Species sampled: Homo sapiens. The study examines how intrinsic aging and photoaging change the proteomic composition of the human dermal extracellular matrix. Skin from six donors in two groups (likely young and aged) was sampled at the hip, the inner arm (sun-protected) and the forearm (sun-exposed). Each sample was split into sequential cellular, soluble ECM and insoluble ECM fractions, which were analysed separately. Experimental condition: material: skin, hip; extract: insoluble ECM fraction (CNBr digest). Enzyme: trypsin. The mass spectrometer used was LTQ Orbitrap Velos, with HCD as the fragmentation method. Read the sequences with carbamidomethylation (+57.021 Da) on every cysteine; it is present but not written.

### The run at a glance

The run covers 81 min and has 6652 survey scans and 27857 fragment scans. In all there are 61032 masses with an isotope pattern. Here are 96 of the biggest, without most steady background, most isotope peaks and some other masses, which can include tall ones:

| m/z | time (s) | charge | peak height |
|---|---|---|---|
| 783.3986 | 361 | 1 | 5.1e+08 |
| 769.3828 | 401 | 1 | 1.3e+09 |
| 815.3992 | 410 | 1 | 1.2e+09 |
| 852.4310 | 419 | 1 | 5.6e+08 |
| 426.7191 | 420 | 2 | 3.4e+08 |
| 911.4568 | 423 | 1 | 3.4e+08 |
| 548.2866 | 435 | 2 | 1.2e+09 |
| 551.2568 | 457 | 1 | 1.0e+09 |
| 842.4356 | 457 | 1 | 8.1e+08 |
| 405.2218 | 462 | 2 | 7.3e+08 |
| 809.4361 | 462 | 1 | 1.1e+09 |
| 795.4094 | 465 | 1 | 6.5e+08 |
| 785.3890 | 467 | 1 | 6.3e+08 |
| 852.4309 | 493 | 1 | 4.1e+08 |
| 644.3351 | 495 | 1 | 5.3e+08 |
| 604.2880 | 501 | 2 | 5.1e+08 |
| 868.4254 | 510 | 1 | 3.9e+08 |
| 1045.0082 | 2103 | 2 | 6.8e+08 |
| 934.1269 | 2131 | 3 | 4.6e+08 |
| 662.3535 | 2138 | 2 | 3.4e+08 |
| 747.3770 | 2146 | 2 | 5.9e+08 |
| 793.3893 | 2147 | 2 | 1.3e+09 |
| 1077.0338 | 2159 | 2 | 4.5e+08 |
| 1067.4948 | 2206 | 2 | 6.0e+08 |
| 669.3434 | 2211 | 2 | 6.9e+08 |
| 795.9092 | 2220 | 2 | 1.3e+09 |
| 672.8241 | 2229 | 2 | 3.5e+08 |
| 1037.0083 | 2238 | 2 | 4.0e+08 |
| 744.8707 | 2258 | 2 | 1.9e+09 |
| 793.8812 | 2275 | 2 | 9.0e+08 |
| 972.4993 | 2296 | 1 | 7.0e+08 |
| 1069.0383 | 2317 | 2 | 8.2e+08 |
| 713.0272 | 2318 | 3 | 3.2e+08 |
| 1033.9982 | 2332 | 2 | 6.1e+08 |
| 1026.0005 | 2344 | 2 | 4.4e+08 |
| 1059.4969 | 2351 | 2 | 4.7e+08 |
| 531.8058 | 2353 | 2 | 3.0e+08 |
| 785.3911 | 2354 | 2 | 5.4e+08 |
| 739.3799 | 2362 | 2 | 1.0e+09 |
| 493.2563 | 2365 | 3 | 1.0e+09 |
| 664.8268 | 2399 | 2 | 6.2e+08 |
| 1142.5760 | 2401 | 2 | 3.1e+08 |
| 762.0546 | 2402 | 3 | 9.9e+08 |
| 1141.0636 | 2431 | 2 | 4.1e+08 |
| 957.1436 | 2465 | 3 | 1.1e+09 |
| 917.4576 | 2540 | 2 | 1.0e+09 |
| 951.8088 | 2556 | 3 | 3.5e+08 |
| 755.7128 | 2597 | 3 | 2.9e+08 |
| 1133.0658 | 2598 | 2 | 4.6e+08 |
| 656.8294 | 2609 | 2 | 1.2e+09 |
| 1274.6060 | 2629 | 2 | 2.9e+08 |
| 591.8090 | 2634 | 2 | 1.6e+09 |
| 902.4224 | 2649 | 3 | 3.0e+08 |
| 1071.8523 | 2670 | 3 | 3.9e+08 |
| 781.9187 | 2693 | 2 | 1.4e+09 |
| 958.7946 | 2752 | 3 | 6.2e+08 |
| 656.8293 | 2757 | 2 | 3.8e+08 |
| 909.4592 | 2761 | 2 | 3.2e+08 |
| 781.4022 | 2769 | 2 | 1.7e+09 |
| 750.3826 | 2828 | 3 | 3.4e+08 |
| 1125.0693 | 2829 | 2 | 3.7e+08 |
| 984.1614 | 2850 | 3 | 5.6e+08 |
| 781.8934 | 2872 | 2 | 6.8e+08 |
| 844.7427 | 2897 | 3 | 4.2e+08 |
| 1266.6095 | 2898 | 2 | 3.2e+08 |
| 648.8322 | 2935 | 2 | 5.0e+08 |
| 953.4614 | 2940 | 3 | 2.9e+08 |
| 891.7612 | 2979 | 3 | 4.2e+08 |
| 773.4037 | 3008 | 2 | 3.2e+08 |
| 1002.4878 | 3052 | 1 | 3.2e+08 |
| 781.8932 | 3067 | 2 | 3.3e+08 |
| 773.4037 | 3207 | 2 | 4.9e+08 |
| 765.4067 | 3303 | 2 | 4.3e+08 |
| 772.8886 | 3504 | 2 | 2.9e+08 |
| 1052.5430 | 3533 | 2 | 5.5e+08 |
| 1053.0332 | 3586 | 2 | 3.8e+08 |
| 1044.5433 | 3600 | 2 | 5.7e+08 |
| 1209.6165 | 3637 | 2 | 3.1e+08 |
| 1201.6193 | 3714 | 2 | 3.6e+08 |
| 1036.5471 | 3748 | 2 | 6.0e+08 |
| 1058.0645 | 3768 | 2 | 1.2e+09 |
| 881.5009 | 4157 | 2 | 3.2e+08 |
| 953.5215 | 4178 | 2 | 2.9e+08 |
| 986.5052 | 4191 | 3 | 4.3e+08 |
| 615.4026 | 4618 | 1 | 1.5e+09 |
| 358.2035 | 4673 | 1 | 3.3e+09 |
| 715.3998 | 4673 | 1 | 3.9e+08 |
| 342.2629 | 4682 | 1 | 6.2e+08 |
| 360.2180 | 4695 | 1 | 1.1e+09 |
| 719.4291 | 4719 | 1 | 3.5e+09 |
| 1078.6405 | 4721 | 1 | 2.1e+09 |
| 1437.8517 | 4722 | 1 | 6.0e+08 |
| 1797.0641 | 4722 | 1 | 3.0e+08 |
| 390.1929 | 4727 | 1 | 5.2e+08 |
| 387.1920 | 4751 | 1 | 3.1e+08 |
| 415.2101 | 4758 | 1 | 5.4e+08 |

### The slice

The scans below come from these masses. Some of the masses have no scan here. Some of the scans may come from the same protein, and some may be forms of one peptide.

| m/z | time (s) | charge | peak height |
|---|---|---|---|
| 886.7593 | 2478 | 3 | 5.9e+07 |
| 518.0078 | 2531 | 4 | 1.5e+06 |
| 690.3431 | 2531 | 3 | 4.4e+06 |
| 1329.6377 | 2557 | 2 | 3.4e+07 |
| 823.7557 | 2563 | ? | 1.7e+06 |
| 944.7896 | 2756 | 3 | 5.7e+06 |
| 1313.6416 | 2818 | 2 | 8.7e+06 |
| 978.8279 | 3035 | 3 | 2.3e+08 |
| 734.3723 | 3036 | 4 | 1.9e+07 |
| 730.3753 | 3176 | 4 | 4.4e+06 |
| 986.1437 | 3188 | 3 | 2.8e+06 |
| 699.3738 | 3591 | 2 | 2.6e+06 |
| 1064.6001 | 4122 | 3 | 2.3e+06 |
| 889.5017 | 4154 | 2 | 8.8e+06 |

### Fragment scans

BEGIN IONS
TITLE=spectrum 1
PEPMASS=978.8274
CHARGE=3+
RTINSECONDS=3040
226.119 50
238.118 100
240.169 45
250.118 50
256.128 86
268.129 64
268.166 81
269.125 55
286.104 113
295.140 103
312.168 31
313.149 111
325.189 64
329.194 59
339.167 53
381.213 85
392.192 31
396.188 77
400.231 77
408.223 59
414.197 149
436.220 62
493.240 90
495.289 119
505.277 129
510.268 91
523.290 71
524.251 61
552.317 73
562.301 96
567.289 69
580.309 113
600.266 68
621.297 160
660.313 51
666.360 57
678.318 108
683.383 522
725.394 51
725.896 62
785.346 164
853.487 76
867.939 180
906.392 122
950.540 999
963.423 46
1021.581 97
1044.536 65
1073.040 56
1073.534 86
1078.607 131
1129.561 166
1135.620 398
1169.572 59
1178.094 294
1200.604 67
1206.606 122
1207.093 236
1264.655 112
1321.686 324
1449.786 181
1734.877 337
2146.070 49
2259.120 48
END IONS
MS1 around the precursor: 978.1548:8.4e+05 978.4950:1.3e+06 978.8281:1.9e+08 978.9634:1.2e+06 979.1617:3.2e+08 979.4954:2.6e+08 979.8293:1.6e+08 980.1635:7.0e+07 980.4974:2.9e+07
Explained peaks:
internal GPA 226.119
b3-H2O 238.118
b3 256.128
internal GPP[Oxidation] 268.129
internal GPI 268.166
internal P[Oxidation]GD 286.104
b4-H2O 295.140
y3-NH3 312.168
b4 313.149
internal GPIG 325.189
y3 329.194
internal P[Oxidation]GPA 339.167
internal IGPP[Oxidation] 381.213
b5-H2O 392.192
internal P[Oxidation]GPAG 396.188
y4 400.231
internal P[Oxidation]GDK 414.197
internal PP[Oxidation]GPA 436.220
internal PP[Oxidation]GPAG 493.240
a6 495.289
b6-H2O 505.277
b6 523.290
internal P[Oxidation]GPAGQ 524.251
a7 552.317
b7-H2O 562.301
b7 580.309
internal P[Oxidation]GDKGE 600.266
y7-NH3 666.360
y7 683.383
y16++ 725.394
y16++ M+1 725.896
y9 853.487
y19++ 867.939
y10 950.540
y11 1021.581
y23++ 1044.536
y24++ 1073.040
y24++ M+1 1073.534
y12 1078.607
y25++ 1129.561
y13 1135.620
y26-NH3++ 1169.572
y26++ 1178.094
b14 1200.604
y27++ 1206.606
y14 1264.655
y15 1321.686
y16 1449.786
y19 1734.877
Top candidate: GPTGPIGPP[Oxidation]GPAGQP[Oxidation]GDKGEGGAPGLP[Oxidation]GIAGPR - 75%

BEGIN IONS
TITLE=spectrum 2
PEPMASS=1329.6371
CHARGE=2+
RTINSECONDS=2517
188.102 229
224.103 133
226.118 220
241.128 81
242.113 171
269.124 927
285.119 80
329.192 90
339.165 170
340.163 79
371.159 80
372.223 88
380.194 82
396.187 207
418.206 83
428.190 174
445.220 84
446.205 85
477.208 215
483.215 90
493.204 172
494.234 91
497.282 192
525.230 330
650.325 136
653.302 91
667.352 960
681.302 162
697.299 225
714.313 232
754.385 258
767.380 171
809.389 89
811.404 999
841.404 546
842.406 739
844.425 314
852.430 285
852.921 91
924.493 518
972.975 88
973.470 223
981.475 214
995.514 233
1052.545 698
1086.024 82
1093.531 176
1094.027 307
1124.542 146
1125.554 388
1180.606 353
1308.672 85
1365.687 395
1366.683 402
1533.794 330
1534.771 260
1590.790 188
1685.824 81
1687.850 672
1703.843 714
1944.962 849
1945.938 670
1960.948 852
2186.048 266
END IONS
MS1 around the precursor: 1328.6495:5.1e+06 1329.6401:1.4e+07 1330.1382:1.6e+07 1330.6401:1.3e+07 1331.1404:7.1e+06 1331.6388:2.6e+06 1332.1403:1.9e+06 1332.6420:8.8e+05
Explained peaks:
internal GPA 226.118
internal P[Oxidation]GA 242.113
internal PGN 269.124
internal GNP[Oxidation] 285.119
y3 329.192
internal SPGP 339.165
internal PGPAG 380.194
internal P[Oxidation]GPAG 396.187
y5 497.282
y7-NH3 650.325
y7 667.352
b8-NH3 697.299
b8 714.313
y8 754.385
y17++ 767.380
y9 811.404
y19++ 844.425
y10 924.493
y22++ 972.975
y11 995.514
y12 1052.545
y25++ 1093.531
y25++ M+1 1094.027
y13 1180.606
y14 1308.672
y15 1365.687
y15 M+1 1366.683
y17 1533.794
y18 1590.790
y19 1687.850
y22 1944.962
y25 2186.048
Top candidate: GFPGNP[Oxidation]GAP[Oxidation]GSPGPAGQQGAIGSP[Oxidation]GPAGPR - 35%; or GFPGNP[Oxidation]GAPGSP[Oxidation]GPAGQQGAIGSP[Oxidation]GPAGPR - 35%

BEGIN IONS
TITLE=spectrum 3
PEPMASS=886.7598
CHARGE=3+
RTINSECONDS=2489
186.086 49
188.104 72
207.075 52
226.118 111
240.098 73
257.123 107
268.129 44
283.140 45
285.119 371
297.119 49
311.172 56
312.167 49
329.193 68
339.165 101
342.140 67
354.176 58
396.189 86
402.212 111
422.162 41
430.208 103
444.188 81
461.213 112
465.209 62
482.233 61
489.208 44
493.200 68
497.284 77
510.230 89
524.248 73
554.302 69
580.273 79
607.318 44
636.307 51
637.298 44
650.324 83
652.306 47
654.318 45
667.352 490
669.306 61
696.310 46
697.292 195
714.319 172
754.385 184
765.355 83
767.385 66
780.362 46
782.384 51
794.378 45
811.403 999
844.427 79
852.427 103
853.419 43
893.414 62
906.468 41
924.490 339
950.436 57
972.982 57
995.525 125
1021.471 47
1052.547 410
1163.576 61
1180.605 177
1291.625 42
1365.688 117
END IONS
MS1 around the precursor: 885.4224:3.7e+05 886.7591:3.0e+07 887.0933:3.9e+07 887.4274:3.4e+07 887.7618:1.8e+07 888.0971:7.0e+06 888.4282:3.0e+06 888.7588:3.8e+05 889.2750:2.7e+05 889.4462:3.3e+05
Explained peaks:
internal GQ 186.086
internal PGA 226.118
internal QQ 257.123
internal P[Oxidation]GP 268.129
internal GPAG 283.140
internal P[Oxidation]GN 285.119
y3-NH3 312.167
y3 329.193
internal PGAP[Oxidation] 339.165
internal PAGQ 354.176
internal PGAP[Oxidation]G 396.189
a5 461.213
internal PAGQQ 482.233
b5 489.208
y5 497.284
internal P[Oxidation]GNPGA 510.230
y6 554.302
y7-NH3 650.324
y7 667.352
b8-H2O 696.310
b8-NH3 697.292
b8 714.319
y8 754.385
y17++ 767.385
y9-NH3 794.378
y9 811.403
y19++ 844.427
y10-H2O 906.468
y10 924.490
y22++ 972.982
y11 995.525
y12 1052.547
y13-NH3 1163.576
y13 1180.605
y14-NH3 1291.625
y15 1365.688
Top candidate: GFP[Oxidation]GNPGAP[Oxidation]GSPGPAGQQGAIGSP[Oxidation]GPAGPR - 35%; or GFP[Oxidation]GNPGAPGSP[Oxidation]GPAGQQGAIGSP[Oxidation]GPAGPR - 35%

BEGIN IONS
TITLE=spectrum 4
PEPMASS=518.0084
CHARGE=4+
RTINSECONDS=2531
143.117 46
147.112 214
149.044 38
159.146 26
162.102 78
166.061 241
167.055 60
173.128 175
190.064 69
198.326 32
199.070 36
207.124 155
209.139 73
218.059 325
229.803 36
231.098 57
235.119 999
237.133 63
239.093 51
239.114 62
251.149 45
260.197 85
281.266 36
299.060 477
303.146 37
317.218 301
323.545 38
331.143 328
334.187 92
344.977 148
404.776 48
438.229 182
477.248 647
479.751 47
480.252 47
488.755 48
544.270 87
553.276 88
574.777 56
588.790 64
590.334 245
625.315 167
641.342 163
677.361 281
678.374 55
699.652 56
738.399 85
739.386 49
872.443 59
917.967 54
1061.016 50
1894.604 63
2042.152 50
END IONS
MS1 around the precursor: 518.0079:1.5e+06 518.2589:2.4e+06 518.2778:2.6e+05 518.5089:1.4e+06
Explained peaks:
y1 147.112
internal CG-CO 190.064
a2 207.124
internal HV-CO 209.139
internal CG 218.059
internal TE 231.098
b2 235.119
internal HV 237.133
internal HT 239.114
internal IH 251.149
y2 260.197
y3 317.218
internal LCG 331.143
b3 334.187
b7++ 438.229
y4 477.248
b8-H2O++ 479.751
b8-H2O++ M+1 480.252
b8++ 488.755
b9-H2O++ 544.270
b9++ 553.276
b10++ 588.790
y5 590.334
b5 625.315
y6 677.361
b6 738.399
y16++ 917.967
Top candidate: PHVQYIHTEASESLCGLK - 99%

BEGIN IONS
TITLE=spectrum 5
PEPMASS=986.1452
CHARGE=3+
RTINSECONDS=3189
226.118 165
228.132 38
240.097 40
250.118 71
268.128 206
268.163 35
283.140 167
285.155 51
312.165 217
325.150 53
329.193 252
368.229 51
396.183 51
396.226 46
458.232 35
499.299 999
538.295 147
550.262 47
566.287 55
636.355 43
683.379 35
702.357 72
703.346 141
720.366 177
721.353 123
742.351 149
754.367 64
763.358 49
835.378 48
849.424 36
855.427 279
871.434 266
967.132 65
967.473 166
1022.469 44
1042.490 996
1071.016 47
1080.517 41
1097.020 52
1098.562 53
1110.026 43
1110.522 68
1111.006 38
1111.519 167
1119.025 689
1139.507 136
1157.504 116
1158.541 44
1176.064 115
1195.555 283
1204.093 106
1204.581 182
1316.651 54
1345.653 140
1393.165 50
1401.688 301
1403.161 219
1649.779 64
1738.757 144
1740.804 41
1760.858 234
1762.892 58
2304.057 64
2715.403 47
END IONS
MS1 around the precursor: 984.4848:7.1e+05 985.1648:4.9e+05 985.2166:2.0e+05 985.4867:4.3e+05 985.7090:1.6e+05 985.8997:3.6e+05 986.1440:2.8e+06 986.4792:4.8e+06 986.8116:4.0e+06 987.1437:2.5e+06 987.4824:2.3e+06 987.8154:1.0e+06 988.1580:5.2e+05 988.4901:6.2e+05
Explained peaks:
internal PQ 226.118
b3-H2O 250.118
b3 268.128
internal GPQ 283.140
y3-NH3 312.165
b4 325.150
y3 329.193
internal PQGL 396.226
y5 499.299
b6 550.262
b8-H2O 702.357
b8-NH3 703.346
b8 720.366
y15++ 742.351
y17++ 835.378
y9 871.434
y31+++ 967.132
y10-H2O 967.473
y11 1042.490
b13-NH3 1098.562
y24-H2O++ 1110.026
y24-NH3++ 1110.522
y24++ 1119.025
y12-H2O 1139.507
y12 1157.504
y26-NH3++ 1195.555
y26++ 1204.093
y28++ 1316.651
y30-NH3++ 1393.165
y30++ 1401.688
y18 1740.804
Top candidate: GPP[Oxidation]GPQGLPGLAGTAGEP[Oxidation]GRDGNP[Oxidation]GSDGLPGR - 40%

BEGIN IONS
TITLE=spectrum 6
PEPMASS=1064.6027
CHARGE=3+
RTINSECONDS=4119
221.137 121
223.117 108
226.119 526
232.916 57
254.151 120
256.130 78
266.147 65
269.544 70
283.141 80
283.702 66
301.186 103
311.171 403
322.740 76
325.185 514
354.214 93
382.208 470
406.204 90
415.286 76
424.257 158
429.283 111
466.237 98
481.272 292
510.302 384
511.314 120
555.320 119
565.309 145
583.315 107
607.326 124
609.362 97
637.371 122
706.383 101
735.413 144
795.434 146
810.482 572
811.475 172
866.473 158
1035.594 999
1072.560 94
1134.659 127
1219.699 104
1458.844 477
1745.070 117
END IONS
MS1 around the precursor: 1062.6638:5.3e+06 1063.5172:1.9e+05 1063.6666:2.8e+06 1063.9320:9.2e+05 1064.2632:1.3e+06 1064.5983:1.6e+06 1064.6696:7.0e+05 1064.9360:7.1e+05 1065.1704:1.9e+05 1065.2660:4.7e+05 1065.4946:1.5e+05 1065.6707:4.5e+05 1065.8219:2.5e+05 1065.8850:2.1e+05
Explained peaks:
internal PGA 226.119
internal GVP 254.151
internal APS 256.130
internal QPG 283.141
y3 301.186
internal GGVP 311.171
internal VPQ 325.185
internal PGAGV 382.208
internal VVPQ 424.257
y4 429.283
b7-H2O 466.237
internal PGAGVK 510.302
y5-NH3 511.314
a8 555.320
b8-H2O 565.309
b8 583.315
y9 810.482
y11 1035.594
y12 1134.659
b16 1219.699
y16 1458.844
Top candidate: AGAGLGGVPGVGGLGVSAAPSVPGAVVPQPGAGVKPGK via the M+2 peak - 60%

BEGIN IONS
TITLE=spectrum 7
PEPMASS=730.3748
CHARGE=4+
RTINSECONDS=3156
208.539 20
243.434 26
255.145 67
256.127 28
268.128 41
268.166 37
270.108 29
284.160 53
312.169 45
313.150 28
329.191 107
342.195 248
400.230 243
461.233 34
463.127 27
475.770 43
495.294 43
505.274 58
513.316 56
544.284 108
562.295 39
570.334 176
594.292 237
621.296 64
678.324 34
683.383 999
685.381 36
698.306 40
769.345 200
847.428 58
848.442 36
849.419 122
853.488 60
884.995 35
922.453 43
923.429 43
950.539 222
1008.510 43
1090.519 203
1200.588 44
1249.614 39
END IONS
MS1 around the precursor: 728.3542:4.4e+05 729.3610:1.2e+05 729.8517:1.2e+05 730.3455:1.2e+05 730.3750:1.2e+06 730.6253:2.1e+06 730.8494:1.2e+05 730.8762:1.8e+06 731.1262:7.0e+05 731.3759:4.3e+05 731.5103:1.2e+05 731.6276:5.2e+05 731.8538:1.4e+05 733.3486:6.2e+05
Explained peaks:
y2-NH3 255.145
b3 256.127
internal GPP[Oxidation] 268.128
internal GPI 268.166
internal PGD 270.108
internal GLP[Oxidation] 284.160
y3-NH3 312.169
b4 313.150
y3 329.191
y7++ 342.195
y4 400.230
y10++ 475.770
b6-H2O 505.274
y5 513.316
b7-H2O 562.295
y6 570.334
y7 683.383
b10 847.428
y9 853.488
y10 950.539
b14 1200.588
Top candidate: GPTGPIGPP[Oxidation]GPAGQPGDKGEGGAPGLP[Oxidation]GIAGPR - 35%

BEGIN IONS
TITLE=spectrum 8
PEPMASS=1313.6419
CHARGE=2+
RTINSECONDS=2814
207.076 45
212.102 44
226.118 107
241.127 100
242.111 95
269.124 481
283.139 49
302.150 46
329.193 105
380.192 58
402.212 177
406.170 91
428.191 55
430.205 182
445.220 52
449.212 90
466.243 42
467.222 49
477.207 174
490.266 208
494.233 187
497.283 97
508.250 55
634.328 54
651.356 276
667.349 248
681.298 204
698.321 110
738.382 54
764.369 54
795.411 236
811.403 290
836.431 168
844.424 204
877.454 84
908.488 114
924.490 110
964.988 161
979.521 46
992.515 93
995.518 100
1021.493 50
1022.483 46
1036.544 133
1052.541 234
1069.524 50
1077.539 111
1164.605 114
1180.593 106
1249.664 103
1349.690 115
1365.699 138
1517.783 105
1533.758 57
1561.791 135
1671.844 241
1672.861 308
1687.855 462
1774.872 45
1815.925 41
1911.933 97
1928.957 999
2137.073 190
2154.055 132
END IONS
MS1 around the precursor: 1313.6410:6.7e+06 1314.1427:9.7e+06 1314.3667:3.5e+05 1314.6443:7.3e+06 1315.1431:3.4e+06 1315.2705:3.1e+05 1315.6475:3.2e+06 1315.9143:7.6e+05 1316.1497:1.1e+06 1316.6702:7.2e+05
Explained peaks:
internal NP 212.102
internal PGA 226.118
internal PGS 242.111
internal PGN 269.124
internal GAPG 283.139
b3 302.150
y3 329.193
internal PGAPG 380.192
internal PGAPGS 467.222
internal PGNPGA 494.233
y5 497.283
y7-NH3 634.328
y7 651.356
b8-NH3 681.298
b8 698.321
y8 738.382
y9 795.411
y19++ 844.424
y10 908.488
y22++ 964.988
y11 979.521
y12 1036.544
y25++ 1077.539
y13 1164.605
y15 1349.690
y17 1517.783
y19 1687.855
y20 1774.872
y22-NH3 1911.933
y22 1928.957
y25-NH3 2137.073
y25 2154.055
Top candidate: GFPGNPGAPGSP[Oxidation]GPAGQQGAIGSPGPAGPR - 50%; or GFPGNPGAP[Oxidation]GSPGPAGQQGAIGSPGPAGPR - 20%

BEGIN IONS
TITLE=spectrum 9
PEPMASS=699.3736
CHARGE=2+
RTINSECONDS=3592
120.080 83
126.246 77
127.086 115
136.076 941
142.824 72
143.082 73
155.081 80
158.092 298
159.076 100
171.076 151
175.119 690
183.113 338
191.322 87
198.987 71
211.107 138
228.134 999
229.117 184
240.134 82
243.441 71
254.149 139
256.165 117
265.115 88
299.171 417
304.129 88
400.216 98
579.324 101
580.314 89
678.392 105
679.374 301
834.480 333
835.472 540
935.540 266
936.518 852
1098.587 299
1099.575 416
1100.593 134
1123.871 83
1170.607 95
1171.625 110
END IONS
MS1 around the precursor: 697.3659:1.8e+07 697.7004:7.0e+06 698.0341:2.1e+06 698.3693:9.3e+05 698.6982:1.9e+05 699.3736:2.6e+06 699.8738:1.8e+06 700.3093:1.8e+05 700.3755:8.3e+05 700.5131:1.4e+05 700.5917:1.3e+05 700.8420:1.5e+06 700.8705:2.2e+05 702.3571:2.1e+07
Explained peaks:
imm. Y 136.076
y1-NH3 158.092
internal TG 159.076
y1 175.119
b2-NH3 211.107
b2 228.134
internal GVV 256.165
b3 299.171
y3-NH3 400.216
y4 580.314
y5 679.374
y7 835.472
y8 936.518
y9 1099.575
y10 1170.607
Top candidate: LNAYTGVVYLQ[Deamidated]R - 90%

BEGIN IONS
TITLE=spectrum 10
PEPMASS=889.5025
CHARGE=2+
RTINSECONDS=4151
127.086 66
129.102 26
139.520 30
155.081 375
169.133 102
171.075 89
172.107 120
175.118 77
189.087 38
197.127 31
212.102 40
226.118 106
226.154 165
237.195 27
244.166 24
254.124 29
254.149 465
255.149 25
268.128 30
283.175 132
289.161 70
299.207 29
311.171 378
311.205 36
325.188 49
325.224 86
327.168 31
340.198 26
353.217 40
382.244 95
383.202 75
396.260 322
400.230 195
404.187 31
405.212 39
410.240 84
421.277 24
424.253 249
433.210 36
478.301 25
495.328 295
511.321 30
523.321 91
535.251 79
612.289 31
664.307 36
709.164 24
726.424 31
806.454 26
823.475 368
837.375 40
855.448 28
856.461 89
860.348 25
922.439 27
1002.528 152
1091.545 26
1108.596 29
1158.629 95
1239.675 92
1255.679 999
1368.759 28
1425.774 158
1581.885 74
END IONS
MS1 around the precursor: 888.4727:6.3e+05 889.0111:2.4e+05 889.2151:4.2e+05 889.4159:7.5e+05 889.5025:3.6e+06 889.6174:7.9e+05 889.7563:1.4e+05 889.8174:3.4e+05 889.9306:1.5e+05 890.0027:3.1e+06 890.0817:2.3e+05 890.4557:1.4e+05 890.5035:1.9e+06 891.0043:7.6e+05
Explained peaks: no assignments
Top candidate: unidentified

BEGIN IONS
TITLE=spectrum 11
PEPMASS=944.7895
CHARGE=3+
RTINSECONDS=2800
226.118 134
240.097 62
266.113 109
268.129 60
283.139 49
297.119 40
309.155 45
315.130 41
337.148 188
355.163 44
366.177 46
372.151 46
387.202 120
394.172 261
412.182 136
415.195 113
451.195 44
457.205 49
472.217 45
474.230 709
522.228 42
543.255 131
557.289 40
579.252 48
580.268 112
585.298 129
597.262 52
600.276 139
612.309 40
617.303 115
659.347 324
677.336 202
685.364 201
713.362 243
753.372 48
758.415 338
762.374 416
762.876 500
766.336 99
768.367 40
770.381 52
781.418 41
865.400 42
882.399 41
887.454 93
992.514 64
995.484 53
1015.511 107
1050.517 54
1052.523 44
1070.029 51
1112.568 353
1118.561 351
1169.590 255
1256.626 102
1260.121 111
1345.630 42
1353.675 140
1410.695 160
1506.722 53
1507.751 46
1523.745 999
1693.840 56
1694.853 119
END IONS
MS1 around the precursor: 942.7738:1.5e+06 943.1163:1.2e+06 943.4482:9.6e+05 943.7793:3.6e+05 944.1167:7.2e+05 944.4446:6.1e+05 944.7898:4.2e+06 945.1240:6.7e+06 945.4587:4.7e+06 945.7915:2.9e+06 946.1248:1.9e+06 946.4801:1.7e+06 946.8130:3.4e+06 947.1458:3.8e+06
Explained peaks:
b4-NH3 415.195
y10-NH3++ 522.228
b5-NH3 543.255
b11-NH3++ 585.298
b6-NH3 600.276
b6 617.303
b7-NH3 713.362
b11-NH3 1169.590
Top candidate: IFGNQGLNEGRTENNKAQASPSEENK - 30%

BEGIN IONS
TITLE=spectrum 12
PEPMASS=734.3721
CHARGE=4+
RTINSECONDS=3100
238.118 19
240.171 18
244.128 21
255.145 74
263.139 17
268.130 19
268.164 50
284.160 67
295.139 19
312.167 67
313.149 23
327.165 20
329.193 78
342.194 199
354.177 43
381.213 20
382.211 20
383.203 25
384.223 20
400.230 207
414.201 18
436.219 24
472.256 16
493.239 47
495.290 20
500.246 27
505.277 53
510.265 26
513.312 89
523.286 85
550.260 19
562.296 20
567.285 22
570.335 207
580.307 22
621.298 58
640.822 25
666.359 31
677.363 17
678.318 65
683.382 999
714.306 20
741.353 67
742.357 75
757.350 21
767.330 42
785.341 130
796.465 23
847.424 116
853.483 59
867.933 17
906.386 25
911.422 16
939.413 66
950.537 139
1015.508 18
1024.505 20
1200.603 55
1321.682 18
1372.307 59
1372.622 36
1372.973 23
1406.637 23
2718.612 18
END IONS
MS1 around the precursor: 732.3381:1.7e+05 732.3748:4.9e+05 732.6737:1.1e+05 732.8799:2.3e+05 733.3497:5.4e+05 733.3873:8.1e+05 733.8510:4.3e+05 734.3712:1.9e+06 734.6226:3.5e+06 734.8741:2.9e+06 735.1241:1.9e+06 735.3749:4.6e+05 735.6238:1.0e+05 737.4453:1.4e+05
Explained peaks:
b3-H2O 238.118
internal DK 244.128
y2-NH3 255.145
internal GPP[Oxidation] 268.130
internal GPI 268.164
internal GLP[Oxidation] 284.160
b4-H2O 295.139
y3-NH3 312.167
b4 313.149
y3 329.193
y7++ 342.194
internal PAGQ 354.177
internal IGPP[Oxidation] 381.213
y4-NH3 383.203
y4 400.230
internal PP[Oxidation]GPA 436.219
internal PP[Oxidation]GPAG 493.239
a6 495.290
b6-H2O 505.277
y5 513.312
b6 523.286
b7-H2O 562.296
y6 570.335
b7 580.307
y7-NH3 666.359
b8 677.363
y7 683.382
y8 796.465
b10 847.424
y9 853.483
y19++ 867.933
y10 950.537
b12 1015.508
b14 1200.603
y15 1321.682
Top candidate: GPTGPIGPP[Oxidation]GPAGQP[Oxidation]GDKGEGGAPGLP[Oxidation]GIAGPR - 70%

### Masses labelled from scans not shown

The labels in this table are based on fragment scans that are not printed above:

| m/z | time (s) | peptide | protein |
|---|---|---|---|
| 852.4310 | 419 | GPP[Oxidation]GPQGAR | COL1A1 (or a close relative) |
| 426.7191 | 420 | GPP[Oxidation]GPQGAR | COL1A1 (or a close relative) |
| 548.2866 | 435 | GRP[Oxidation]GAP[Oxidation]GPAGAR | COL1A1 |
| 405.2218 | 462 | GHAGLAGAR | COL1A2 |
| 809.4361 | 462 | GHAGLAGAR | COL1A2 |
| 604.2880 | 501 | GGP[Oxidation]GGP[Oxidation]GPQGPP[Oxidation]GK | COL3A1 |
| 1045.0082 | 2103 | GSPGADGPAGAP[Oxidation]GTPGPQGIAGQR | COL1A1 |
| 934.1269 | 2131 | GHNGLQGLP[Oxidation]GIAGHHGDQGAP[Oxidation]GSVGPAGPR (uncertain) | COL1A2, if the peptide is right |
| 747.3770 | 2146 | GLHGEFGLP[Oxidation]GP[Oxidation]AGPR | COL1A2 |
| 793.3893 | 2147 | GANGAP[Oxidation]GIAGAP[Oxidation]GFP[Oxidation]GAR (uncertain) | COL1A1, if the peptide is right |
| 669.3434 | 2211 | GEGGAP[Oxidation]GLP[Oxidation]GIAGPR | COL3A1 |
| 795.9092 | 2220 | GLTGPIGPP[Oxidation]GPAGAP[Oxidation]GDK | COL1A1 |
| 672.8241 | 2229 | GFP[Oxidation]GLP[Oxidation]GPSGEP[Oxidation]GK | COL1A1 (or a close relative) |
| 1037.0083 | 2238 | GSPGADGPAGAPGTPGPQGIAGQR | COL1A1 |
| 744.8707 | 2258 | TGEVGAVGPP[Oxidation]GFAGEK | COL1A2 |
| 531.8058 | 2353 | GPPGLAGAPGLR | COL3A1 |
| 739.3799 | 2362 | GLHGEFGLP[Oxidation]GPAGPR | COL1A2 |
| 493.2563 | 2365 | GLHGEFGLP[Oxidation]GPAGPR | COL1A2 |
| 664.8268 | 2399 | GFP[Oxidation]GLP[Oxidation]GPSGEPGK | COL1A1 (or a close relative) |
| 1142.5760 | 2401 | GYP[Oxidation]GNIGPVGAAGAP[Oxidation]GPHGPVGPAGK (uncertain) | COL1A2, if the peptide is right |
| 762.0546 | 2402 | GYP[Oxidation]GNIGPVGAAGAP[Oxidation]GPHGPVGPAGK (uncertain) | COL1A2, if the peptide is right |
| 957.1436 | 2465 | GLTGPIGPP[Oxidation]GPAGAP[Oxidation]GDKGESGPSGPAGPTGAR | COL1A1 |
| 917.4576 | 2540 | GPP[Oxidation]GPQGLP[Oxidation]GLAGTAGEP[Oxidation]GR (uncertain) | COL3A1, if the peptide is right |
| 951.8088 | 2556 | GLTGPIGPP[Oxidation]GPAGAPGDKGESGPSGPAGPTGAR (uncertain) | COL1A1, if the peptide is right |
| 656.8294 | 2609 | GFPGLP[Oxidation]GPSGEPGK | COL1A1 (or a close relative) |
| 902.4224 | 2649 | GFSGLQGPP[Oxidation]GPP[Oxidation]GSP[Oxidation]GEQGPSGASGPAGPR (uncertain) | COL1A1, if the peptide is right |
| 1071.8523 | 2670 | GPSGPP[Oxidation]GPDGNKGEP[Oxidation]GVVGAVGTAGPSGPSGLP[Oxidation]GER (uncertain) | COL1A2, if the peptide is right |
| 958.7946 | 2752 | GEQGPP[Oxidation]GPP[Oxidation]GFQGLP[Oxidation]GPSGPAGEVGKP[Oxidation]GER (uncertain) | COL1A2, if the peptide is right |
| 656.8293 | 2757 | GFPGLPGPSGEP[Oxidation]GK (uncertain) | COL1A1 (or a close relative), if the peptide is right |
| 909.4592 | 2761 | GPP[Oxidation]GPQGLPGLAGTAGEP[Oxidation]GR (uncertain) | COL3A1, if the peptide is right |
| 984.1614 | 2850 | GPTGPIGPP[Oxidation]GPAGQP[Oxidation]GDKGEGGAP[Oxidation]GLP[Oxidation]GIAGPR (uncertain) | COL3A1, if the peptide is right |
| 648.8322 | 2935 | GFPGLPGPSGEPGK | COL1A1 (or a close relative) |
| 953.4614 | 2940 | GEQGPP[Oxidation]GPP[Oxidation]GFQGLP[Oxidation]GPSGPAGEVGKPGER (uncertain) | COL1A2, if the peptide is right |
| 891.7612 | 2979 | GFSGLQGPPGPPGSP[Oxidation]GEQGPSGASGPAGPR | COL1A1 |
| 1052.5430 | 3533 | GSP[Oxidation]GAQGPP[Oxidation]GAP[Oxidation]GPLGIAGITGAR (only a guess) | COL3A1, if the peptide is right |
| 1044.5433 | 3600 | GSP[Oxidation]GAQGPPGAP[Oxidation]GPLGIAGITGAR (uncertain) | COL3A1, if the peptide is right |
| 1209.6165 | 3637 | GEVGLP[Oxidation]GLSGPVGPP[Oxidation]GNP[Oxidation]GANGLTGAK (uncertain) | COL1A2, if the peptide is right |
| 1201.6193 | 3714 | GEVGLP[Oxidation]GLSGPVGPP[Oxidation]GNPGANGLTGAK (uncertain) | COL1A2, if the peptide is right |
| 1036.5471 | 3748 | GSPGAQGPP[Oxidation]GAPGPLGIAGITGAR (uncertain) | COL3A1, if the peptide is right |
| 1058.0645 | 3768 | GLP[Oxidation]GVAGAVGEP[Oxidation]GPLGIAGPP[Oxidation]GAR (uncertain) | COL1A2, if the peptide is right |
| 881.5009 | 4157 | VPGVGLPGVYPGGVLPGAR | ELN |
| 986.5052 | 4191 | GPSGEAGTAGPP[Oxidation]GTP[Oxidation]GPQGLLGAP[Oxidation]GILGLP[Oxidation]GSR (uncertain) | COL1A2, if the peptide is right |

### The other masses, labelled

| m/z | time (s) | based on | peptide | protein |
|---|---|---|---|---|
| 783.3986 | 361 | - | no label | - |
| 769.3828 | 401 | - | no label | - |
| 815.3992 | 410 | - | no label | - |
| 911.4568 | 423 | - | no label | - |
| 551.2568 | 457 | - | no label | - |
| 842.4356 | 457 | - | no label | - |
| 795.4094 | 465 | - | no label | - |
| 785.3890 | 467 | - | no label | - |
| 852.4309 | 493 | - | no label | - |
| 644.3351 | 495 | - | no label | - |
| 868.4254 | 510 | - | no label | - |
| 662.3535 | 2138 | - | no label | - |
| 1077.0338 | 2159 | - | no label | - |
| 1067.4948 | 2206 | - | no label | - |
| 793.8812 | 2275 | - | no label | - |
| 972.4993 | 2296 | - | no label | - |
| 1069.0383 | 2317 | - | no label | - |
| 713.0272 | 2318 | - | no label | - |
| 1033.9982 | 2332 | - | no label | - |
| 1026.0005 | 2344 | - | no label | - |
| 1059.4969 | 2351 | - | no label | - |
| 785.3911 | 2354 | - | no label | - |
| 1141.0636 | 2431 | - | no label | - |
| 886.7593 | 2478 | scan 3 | GFP[Oxidation]GNPGAP[Oxidation]GSPGPAGQQGAIGSP[Oxidation]GPAGPR (only a guess) | COL3A1, if the peptide is right |
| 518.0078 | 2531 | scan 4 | PHVQYIHTEASESLCGLK | TIMP3 |
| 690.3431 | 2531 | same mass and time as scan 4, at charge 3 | PHVQYIHTEASESLCGLK | TIMP3 |
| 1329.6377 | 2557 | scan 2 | GFPGNP[Oxidation]GAP[Oxidation]GSPGPAGQQGAIGSP[Oxidation]GPAGPR (only a guess) | COL3A1, if the peptide is right |
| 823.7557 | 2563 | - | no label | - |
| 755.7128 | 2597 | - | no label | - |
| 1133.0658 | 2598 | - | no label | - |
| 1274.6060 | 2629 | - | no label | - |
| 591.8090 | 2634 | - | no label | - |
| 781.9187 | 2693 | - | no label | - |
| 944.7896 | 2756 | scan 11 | IFGNQGLNEGRTENNKAQASPSEENK (only a guess) | - |
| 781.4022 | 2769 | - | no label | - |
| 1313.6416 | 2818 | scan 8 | GFPGNPGAPGSP[Oxidation]GPAGQQGAIGSPGPAGPR (uncertain) | COL3A1, if the peptide is right |
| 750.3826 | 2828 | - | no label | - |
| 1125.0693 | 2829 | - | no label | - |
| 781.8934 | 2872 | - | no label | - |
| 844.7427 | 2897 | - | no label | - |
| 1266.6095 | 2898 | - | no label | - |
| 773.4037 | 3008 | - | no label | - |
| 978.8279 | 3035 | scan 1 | GPTGPIGPP[Oxidation]GPAGQP[Oxidation]GDKGEGGAPGLP[Oxidation]GIAGPR (uncertain) | COL3A1, if the peptide is right |
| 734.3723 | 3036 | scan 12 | GPTGPIGPP[Oxidation]GPAGQP[Oxidation]GDKGEGGAPGLP[Oxidation]GIAGPR (uncertain) | COL3A1, if the peptide is right |
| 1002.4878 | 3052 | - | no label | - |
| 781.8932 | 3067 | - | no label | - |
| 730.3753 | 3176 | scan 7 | GPTGPIGPP[Oxidation]GPAGQPGDKGEGGAPGLP[Oxidation]GIAGPR (only a guess) | COL3A1, if the peptide is right |
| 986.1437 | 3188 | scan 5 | GPP[Oxidation]GPQGLPGLAGTAGEP[Oxidation]GRDGNP[Oxidation]GSDGLPGR (only a guess) | COL3A1, if the peptide is right |
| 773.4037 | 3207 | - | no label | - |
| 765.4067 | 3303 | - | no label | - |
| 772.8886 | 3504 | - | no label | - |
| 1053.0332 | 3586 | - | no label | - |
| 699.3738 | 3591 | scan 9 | LNAYTGVVYLQ[Deamidated]R | FBLN2 |
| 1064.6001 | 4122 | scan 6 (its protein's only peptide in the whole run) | AGAGLGGVPGVGGLGVSAAPSVPGAVVPQPGAGVKPGK via the M+2 peak (uncertain) | ELN, if the peptide is right (rests on one peptide) |
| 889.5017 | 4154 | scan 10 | no label | - |
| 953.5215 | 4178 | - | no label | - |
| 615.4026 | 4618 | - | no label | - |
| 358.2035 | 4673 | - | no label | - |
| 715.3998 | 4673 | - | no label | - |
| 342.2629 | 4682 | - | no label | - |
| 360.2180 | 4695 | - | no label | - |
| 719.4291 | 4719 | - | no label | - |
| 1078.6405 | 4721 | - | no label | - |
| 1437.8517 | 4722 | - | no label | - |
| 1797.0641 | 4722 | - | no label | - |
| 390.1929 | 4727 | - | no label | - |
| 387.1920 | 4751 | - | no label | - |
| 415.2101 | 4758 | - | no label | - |